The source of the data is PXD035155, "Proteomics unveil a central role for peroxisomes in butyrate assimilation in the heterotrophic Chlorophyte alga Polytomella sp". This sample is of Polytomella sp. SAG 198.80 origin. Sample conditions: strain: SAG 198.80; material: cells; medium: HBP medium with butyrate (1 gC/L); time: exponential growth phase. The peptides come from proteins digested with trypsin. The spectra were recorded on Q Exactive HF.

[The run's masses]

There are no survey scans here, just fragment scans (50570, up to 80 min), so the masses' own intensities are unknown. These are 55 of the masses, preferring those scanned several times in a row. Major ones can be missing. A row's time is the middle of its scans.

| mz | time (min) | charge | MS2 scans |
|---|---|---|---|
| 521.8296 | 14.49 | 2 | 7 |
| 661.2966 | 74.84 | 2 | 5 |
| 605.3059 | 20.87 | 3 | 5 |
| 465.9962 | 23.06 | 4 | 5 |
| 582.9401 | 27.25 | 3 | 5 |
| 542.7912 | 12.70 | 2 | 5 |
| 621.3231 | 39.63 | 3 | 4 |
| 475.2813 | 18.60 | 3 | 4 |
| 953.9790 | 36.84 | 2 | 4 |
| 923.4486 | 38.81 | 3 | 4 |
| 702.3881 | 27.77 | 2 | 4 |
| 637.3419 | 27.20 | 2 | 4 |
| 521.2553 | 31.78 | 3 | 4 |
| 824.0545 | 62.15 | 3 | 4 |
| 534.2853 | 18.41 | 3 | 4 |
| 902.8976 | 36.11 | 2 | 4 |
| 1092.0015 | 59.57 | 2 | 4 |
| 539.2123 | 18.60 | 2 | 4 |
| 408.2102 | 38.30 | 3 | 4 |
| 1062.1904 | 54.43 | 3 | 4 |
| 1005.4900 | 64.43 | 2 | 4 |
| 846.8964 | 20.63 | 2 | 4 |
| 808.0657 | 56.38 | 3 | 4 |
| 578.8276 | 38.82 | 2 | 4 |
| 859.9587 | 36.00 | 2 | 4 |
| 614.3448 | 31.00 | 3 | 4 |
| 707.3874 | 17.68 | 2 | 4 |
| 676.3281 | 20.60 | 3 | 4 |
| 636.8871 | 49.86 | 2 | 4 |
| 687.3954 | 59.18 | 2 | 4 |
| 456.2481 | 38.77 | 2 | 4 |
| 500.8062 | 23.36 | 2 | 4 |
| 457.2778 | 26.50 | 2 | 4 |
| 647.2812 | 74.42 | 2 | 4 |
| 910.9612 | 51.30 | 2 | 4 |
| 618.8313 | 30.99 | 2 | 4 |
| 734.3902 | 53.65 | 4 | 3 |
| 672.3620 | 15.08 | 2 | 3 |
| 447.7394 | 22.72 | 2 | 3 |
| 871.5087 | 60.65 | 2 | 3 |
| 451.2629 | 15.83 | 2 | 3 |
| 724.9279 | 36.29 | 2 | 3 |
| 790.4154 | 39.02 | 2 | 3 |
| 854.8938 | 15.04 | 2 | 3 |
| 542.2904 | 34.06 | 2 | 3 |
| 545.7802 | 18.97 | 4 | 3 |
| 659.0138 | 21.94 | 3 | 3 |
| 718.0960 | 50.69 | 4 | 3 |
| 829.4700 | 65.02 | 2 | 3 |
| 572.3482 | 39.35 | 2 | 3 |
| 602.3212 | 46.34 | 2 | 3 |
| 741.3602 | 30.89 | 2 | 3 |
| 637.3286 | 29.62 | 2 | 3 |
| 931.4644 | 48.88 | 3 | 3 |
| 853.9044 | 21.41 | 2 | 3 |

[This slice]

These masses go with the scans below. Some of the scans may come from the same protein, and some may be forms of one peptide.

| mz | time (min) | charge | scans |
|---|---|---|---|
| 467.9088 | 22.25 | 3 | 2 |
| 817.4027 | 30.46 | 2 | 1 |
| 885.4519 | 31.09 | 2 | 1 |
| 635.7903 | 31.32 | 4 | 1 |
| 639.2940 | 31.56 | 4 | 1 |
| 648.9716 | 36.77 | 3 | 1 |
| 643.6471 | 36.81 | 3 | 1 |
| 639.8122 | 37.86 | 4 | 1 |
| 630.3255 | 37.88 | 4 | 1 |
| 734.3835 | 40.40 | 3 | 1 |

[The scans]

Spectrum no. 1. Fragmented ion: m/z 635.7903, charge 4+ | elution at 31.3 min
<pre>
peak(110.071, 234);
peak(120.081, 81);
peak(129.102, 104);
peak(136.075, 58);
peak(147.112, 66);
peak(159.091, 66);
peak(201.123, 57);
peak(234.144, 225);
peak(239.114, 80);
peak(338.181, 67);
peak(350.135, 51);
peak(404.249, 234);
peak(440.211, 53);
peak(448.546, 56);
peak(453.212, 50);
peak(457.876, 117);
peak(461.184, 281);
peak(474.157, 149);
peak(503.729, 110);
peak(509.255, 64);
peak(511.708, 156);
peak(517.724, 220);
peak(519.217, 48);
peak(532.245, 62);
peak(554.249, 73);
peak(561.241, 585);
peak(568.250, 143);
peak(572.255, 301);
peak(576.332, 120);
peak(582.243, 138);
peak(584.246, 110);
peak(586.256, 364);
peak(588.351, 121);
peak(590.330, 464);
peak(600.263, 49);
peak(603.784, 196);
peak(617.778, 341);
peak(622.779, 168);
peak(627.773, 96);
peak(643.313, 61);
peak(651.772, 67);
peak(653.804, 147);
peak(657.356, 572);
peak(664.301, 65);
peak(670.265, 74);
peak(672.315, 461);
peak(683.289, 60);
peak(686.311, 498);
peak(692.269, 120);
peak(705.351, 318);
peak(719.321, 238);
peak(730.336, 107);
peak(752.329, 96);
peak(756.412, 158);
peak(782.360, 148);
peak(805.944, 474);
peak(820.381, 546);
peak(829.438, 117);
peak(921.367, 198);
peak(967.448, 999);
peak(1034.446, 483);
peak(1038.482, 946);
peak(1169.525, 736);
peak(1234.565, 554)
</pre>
Peak labels: 147.112 y1 +K, 234.144 y2 +S, 404.249 y4 +GI, 590.330 y5 +W, 705.351 y6 +D, 820.381 y7 +D, 967.448 y8 +F, 1038.482 y9 +A, 1169.525 y10 +M, 201.123 b2 +VT, 338.181 b3 +H, 782.360 b7, 503.729 b9++ +HS, 561.241 b10++ +D, 1234.565 b11 +L, 617.778 b11++, 686.311 b12++ +H, 457.876 b12+++, 129.102 y1-H2O, 239.114 internal TH, 474.157 internal DDWG, 110.071 imm H, 120.081 imm F, 159.091 imm W
Sequence: VTHNGLC(+57.02)HSDLHMAFDDWGISK, 0.99

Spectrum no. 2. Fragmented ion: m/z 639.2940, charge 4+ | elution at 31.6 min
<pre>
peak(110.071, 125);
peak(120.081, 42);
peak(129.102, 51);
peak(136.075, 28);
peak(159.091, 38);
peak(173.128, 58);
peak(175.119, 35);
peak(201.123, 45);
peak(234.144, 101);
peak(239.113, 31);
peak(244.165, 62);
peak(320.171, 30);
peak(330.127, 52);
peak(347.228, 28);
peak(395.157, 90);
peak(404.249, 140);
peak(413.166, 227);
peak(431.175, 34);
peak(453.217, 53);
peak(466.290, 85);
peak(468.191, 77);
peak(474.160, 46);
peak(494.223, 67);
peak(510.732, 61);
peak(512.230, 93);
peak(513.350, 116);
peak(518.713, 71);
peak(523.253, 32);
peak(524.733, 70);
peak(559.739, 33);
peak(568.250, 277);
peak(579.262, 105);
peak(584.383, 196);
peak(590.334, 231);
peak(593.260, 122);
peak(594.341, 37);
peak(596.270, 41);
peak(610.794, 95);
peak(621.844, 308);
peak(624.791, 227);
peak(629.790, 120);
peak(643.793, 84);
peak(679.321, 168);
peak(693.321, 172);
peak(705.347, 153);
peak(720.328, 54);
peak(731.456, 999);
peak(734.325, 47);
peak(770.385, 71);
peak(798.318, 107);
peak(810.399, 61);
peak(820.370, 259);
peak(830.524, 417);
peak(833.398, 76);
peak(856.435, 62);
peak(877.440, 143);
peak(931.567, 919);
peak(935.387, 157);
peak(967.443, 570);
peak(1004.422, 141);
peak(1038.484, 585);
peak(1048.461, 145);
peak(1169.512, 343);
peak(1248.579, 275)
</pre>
Against scan 1, the neutral mass is about 14.01 Da heavier. The peaks in common include scan 1's y2, y4, y5, y6, y7, y8, y9 and y10. Shifted by that mass, divided by the ion's charge: scan 1's b9++ to 510.732, b10++ to 568.250, b11 to 1248.579, b11++ to 624.791, b12++ to 693.321.
Peak labels: 234.144 y2 +SK, 347.228 y3 +I, 404.249 y4 +G, 590.334 y5 +W, 705.347 y6 +D, 820.370 y7 +D, 967.443 y8 +F, 1038.484 y9 +A, 1169.512 y10 +M, 512.230 y13+++ +DLH, 201.123 b2 +VT, 510.732 b9++, 568.250 b10++ +D, 1248.579 b11 +L, 624.791 b11++, 693.321 b12++ +H, 129.102 y1-H2O, 320.171 b3-H2O, 559.739 b10-NH3++, 173.128 a2, 474.160 internal DDWG, 110.071 imm H, 120.081 imm F, 159.091 imm W
Sequence: VTHNGLC(+71.04)HSDLHMAFDDWGISK, 0.65

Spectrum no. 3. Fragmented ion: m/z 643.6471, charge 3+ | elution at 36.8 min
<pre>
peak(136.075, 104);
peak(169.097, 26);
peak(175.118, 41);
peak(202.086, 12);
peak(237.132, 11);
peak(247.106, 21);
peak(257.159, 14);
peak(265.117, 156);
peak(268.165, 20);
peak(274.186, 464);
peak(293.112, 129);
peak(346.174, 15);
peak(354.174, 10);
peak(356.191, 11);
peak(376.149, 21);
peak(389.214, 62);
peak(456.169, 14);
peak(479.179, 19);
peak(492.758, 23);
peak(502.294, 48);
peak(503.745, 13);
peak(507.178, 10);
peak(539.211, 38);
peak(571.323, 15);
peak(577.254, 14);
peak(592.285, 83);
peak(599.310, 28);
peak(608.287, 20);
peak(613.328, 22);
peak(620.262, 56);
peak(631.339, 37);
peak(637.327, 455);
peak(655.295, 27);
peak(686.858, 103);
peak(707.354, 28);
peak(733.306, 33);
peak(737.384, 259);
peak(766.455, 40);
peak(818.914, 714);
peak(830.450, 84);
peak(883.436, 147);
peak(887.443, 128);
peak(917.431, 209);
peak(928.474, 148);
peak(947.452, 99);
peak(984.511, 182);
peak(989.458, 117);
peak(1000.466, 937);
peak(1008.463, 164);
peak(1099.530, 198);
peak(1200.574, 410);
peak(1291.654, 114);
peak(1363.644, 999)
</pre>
Peak labels: none made
Sequence: no confident match

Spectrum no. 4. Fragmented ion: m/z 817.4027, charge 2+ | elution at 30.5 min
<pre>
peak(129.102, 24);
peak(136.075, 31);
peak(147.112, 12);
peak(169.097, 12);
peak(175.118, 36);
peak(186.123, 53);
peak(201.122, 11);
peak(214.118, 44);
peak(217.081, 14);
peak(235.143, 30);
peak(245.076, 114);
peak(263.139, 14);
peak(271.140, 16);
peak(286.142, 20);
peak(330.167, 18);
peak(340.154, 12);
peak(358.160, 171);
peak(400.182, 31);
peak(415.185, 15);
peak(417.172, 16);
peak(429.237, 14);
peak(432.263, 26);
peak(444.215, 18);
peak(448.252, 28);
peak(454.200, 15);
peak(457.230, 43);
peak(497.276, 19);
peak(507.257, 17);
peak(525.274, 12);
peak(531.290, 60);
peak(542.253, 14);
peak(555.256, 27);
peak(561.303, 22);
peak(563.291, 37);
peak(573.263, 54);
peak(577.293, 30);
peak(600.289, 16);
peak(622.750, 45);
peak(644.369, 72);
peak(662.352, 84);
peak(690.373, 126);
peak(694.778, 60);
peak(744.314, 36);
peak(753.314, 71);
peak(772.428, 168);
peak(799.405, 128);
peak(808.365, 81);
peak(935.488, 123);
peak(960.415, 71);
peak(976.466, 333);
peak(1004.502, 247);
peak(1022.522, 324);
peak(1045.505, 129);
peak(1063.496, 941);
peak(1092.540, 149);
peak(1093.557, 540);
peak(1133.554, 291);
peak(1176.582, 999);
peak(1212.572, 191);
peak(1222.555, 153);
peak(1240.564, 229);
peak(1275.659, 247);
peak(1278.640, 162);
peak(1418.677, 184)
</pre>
Peak labels: 147.112 y1 +K, 432.263 y3 +WV, 561.303 y4 +E, 662.352 y5 +T, 1004.502 y9, 1133.554 y10 +E, 1418.677 y13 +GEV, 214.118 b2 +NV, 271.140 b3 +G, 400.182 b4 +E, 129.102 y1-H2O, 186.123 a2
Sequence: NVGEVEGEGVTEWVK as its M+2 isotope, 0.90
Likely co-fragmented peptide: DELVLSGNDIESVSR, 2+, precursor 816.91. Ions: 175.118 y1, 245.076 b2, 358.160 b3, 448.252 y4, 457.230 b4, 577.293 y5, 690.373 y6, 976.466 y9, 1063.496 y10, 1176.582 y11, 1275.659 y12

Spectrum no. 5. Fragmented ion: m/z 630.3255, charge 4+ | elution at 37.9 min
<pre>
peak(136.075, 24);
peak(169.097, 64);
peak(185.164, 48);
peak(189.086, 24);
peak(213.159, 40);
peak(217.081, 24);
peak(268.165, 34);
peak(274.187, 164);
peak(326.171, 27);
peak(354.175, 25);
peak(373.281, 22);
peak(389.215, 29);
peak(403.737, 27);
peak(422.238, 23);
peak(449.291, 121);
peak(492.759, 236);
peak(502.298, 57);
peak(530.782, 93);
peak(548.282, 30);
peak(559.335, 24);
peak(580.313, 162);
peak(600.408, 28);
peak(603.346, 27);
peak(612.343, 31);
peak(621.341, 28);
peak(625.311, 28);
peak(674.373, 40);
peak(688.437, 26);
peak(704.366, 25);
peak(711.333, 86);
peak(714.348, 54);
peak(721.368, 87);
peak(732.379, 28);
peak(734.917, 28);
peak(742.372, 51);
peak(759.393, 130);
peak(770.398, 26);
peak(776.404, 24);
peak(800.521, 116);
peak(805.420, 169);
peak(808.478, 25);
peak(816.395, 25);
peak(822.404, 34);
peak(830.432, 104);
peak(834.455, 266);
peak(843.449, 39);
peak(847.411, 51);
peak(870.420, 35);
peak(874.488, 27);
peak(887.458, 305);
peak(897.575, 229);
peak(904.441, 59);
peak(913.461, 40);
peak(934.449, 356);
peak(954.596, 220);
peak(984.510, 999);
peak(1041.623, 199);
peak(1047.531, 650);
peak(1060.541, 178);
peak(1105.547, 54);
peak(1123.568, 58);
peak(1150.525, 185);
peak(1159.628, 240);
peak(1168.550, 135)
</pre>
Peak labels: 274.187 y2 +VR, 389.215 y3 +D, 502.298 y4 +I, 759.393 y6 +QE, 830.432 y7 +A, 887.458 y8 +G, 984.510 y9 +P, 492.759 y9++, 904.441 b8, 1168.550 b10 +YT, 742.372 y6-NH3, 625.311 b11-H2O++, 268.165 internal VPA, 354.175 internal PGAQ, 422.238 internal PAVPG, 136.075 imm Y
Sequence: GSPLEKYEYTVPAVPGAQEIDVR, 0.90
Likely co-fragmented peptide: DTSGPSLNILIK, 2+, precursor 629.36. Ions: 217.081 b2, 373.281 y3, 600.408 y5, 800.521 y7, 897.575 y8, 954.596 y9, 1041.623 y10

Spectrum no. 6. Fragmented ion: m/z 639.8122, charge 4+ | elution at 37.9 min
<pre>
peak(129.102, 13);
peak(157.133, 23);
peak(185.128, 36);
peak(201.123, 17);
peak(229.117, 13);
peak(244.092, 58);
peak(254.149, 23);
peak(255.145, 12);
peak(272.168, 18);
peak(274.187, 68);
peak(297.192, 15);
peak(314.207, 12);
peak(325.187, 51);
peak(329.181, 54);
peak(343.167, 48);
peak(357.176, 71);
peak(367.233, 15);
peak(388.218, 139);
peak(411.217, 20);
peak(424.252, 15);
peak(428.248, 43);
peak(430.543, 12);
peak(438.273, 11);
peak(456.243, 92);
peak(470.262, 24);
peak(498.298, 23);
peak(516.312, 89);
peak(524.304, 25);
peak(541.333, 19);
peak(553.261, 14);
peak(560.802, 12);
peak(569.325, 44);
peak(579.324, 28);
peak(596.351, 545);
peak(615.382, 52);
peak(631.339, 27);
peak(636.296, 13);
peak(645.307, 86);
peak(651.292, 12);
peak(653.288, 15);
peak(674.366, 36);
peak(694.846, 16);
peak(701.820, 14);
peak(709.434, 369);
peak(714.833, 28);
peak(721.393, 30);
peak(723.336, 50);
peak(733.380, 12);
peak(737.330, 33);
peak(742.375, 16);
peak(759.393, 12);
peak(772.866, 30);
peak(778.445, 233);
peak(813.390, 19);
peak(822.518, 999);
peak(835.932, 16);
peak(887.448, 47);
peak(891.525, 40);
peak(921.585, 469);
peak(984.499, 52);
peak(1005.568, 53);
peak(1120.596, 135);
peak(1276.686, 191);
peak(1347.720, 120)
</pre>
Peak labels: 274.187 y2 +VR, 631.339 y5 +EID, 759.393 y6 +Q, 887.448 y8 +GA, 984.499 y9 +P, 653.288 b11++, 701.820 b12++ +P, 737.330 b13++ +A, 742.375 y6-NH3
Sequence: GSPLEKYEYTVPAVPGAQEIDVR with a calcium ion in place of two protons (+37.947 Da); the site is not settled, 0.40

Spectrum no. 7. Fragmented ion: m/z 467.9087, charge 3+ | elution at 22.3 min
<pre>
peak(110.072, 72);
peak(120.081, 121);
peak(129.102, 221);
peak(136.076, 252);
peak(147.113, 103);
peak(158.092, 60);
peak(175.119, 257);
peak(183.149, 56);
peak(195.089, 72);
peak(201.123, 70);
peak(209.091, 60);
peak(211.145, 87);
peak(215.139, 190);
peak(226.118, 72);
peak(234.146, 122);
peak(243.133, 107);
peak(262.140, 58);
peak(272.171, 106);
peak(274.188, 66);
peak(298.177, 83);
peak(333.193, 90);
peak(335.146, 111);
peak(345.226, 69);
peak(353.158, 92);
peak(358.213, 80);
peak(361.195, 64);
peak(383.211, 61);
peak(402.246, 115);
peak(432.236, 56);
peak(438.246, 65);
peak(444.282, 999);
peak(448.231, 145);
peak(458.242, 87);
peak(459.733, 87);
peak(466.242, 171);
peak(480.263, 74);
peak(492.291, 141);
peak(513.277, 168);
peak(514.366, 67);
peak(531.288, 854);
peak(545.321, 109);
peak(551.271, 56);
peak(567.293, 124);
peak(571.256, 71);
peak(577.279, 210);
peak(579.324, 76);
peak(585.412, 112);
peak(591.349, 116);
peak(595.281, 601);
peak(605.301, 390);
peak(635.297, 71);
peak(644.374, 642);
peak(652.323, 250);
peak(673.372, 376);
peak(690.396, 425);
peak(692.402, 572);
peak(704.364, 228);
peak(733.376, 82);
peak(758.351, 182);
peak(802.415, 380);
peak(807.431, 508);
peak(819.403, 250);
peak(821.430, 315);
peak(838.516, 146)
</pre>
Peak labels: 175.119 y1 +R, 274.188 y2 +V, 402.246 y3 +Q, 531.288 y4 +E, 644.374 y5 +L, 807.431 y6 +Y, 195.089 b2 +HG, 353.158 b4 +AS, 466.242 b5 +L, 595.281 b6 +E, 758.351 b7 +Y, 158.092 y1-NH3, 513.277 y4-H2O, 459.733 y7-H2O++, 335.146 b4-H2O, 448.231 b5-H2O, 577.279 b6-H2O, 605.301 b11-H2O++, 438.246 a5, 567.293 a6, 201.123 internal SL, 215.139 internal LE-CO, 243.133 internal LE, 110.072 imm H, 136.076 imm Y
Sequence: HGASLEYLEQVR, 0.99

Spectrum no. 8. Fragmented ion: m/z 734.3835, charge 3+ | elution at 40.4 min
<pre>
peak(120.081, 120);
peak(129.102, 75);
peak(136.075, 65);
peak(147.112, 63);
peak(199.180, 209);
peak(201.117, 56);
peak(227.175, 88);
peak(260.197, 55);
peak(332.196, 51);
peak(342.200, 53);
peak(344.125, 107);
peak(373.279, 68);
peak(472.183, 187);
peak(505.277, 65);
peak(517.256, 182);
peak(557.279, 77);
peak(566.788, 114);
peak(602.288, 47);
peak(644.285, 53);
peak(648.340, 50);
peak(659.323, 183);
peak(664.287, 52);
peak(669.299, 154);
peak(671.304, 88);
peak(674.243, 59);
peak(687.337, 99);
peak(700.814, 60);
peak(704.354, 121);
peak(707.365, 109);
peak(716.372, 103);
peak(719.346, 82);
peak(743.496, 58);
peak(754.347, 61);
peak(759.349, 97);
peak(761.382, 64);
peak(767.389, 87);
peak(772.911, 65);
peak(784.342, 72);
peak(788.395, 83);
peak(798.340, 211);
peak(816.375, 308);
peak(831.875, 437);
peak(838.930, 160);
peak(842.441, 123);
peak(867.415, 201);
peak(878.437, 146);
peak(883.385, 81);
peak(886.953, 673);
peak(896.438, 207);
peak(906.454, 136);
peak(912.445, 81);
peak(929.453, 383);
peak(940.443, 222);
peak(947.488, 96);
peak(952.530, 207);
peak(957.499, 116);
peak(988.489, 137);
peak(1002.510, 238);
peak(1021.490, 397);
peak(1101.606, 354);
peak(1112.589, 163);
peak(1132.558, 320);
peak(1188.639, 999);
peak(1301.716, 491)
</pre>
Peak labels: 147.112 y1 +K, 260.197 y2 +L, 373.279 y3 +L, 743.496 y6 +KEI, 1101.606 y9 +NED, 1188.639 y10 +S, 1301.716 y11 +I, 772.911 y13++ +DQ, 886.953 y15++ +PM, 227.175 b2 +IL, 342.200 b3 +D, 129.102 y1-H2O, 878.437 y15-NH3++, 754.347 b7-H2O, 883.385 b8-NH3, 199.180 a2, 344.125 internal PMD, 472.183 internal PMDQ
Sequence: ILDSPMDQISNEDKEILLK, 0.99

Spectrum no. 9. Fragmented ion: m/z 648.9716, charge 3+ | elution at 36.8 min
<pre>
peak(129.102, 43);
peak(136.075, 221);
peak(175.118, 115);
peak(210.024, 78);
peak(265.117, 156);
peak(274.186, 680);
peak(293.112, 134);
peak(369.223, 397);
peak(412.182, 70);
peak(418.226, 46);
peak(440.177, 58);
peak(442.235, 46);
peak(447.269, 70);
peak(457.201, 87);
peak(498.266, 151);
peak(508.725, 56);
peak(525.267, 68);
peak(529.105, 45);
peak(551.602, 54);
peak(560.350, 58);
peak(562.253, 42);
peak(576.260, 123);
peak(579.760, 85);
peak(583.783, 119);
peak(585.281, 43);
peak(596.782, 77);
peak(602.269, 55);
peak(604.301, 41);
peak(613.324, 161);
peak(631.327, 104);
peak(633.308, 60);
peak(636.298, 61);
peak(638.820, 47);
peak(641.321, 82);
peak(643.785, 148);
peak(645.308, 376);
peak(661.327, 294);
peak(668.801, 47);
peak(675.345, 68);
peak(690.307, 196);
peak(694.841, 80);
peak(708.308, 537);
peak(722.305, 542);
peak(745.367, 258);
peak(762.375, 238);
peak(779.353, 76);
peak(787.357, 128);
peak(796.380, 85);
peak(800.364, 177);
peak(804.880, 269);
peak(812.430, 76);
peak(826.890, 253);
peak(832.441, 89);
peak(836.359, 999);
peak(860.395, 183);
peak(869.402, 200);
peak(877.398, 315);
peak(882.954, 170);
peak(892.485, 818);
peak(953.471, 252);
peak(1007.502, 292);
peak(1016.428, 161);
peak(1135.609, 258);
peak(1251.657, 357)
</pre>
Peak labels: 175.118 y1 +R, 274.186 y2 +V, 596.782 y11++, 645.308 y12++ +P, 694.841 y13++ +V, 745.367 y14++ +T, 826.890 y15++ +Y, 551.602 y15+++, 293.112 b2 +YE, 636.298 y12-H2O++, 265.117 a2, 136.075 imm Y
Sequence: YEYTVPAVPGAQEIDVR plus a calcium ion in place of two protons (+37.947 Da), site not determined, 0.40

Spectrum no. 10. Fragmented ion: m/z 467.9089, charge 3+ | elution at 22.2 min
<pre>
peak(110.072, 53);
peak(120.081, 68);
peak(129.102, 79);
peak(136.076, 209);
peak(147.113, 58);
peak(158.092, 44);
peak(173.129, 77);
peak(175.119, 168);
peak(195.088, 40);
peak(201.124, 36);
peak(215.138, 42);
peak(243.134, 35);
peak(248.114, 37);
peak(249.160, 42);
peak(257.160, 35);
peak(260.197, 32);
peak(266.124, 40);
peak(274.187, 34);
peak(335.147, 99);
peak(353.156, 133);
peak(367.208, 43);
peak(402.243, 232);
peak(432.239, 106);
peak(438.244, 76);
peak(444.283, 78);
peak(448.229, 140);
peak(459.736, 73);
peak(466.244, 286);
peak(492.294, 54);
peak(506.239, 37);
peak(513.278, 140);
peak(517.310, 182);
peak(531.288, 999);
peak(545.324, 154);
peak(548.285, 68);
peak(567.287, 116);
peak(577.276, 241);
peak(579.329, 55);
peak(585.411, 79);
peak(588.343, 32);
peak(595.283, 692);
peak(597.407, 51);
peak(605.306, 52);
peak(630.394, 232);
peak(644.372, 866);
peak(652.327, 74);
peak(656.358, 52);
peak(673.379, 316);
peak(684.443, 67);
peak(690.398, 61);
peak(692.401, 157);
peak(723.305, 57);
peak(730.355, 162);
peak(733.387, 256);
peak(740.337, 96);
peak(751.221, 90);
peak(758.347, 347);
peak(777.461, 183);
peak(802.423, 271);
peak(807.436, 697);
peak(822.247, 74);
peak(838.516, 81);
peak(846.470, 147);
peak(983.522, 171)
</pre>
The same precursor as scan 7 and at about the same time. Recurring here: scan 7's b6, b7, y1, y2, y3, y4, y5 and y6.
Peak labels: 175.119 y1 +R, 274.187 y2 +V, 402.243 y3 +Q, 531.288 y4 +E, 644.372 y5 +L, 807.436 y6 +Y, 195.088 b2 +HG, 266.124 b3 +A, 353.156 b4 +S, 466.244 b5 +L, 595.283 b6 +E, 758.347 b7 +Y, 158.092 y1-NH3, 257.160 y2-NH3, 513.278 y4-H2O, 459.736 y7-H2O++, 248.114 b3-H2O, 335.147 b4-H2O, 448.229 b5-H2O, 577.276 b6-H2O, 740.337 b7-H2O, 438.244 a5, 567.287 a6, 730.355 a7, 173.129 internal SL-CO, 201.124 internal SL, 215.138 internal LE-CO, 243.134 internal LE, 110.072 imm H, 136.076 imm Y
Sequence: HGASLEYLEQVR, 0.99

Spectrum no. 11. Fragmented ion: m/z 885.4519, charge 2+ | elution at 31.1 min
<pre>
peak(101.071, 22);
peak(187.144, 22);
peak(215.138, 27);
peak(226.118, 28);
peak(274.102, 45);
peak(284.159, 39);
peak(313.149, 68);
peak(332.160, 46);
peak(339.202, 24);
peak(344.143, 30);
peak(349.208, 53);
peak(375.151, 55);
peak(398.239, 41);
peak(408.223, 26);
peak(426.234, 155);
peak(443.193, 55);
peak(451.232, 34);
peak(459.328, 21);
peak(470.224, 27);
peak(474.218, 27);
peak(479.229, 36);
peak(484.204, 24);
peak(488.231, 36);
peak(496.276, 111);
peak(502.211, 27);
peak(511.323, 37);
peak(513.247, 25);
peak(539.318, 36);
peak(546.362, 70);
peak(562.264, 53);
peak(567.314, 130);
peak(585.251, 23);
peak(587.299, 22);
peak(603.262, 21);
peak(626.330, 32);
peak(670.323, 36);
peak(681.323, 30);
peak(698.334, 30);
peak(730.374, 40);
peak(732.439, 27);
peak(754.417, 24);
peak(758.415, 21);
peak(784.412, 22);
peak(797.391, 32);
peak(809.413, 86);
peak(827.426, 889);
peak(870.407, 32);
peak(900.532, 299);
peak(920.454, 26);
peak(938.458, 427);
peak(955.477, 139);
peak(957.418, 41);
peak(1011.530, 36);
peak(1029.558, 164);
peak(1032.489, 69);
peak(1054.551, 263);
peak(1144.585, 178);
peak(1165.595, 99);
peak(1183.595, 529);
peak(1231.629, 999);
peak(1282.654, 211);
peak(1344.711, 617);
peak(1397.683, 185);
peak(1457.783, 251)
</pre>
Peak labels: 349.208 y3 +TTK, 496.276 y4 +F, 567.314 y5 +A, 730.374 y6 +Y, 827.426 y7 +P, 955.477 y8 +Q, 1054.551 y9 +V, 1183.595 y10 +E, 1282.654 y11 +V, 1397.683 y12 +D, 215.138 b2 +LT, 488.231 b5 +SAD, 587.299 b6 +V, 809.413 y7-H2O, 938.458 y8-NH3, 1165.595 y10-H2O, 284.159 b3-H2O, 470.224 b5-H2O, 698.334 b7-H2O, 797.391 b8-H2O, 187.144 a2, 226.118 internal QP, 274.102 internal SAD, 332.160 internal PYA, 344.143 internal DVE, 375.151 internal TSAD, 479.229 internal PYAF, 681.323 internal PYAFTT, 101.071 imm Q
Sequence: LTSADVEVQPYAFTTK, 0.99
Likely co-fragmented peptide: SPQLISDEPAWSALKK, 2+, precursor 885.47. Ions: 313.149 b3, 426.234 b4, 459.328 y4, 539.318 b5, 546.362 y5, 732.439 y6, 900.532 y8, 1231.629 y11, 1344.711 y12

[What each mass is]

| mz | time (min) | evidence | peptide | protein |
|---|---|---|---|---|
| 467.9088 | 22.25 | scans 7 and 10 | HGASLEYLEQVR | OBG-type G domain-containing protein (A0A7S0YNC4) |
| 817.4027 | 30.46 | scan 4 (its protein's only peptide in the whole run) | NVGEVEGEGVTEWVK as its M+2 isotope | Uncharacterized protein (A0A7S0YB93) (rests on one peptide) |
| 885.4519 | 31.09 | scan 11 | LTSADVEVQPYAFTTK | OBG-type G domain-containing protein (A0A7S0YNC4) |
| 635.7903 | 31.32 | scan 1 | VTHNGLC(+57.02)HSDLHMAFDDWGISK | Enoyl reductase (ER) domain-containing protein (A0A7S0VAU5) |
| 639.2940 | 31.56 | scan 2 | VTHNGLC(+71.04)HSDLHMAFDDWGISK (uncertain) | Enoyl reductase (ER) domain-containing protein (A0A7S0VAU5), if the peptide is right |
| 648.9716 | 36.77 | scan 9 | YEYTVPAVPGAQEIDVR plus a calcium ion in place of two protons (+37.947 Da), site not determined (only a guess) | Enoyl reductase (ER) domain-containing protein (A0A7S0VAU5), if the peptide is right |
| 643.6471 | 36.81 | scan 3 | unlabelled | - |
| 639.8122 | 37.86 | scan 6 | GSPLEKYEYTVPAVPGAQEIDVR, carrying a calcium ion in place of two protons (+37.947 Da) at an undetermined site (only a guess) | Enoyl reductase (ER) domain-containing protein (A0A7S0VAU5), if the peptide is right |
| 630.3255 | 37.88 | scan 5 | GSPLEKYEYTVPAVPGAQEIDVR | Enoyl reductase (ER) domain-containing protein (A0A7S0VAU5) |
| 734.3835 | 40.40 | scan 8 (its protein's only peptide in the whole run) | ILDSPMDQISNEDKEILLK | Uncharacterized protein (A0A7S0YB93) (rests on one peptide) |

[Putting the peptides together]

- Scans 1 and 5: 2 peptides of Enoyl reductase (ER) domain-containing protein (PPAR00522_LOCUS15430, A0A7S0VAU5, Polytomella parva). These scans cover residues 92-136 of its 425 residues. Scans 2, 6 and 9 may belong here too.
- Scans 4 and 8: 2 peptides of Uncharacterized protein (PPAR00522_LOCUS7066, A0A7S0YB93, Polytomella parva). These scans cover residues 108-126 and 353-367 of its 398 residues.
- Scans 7, 10 and 11: 2 peptides of OBG-type G domain-containing protein (PPAR00522_LOCUS17505, A0A7S0YNC4, Polytomella parva). These scans cover residues 114-125 and 158-173 of its 661 residues.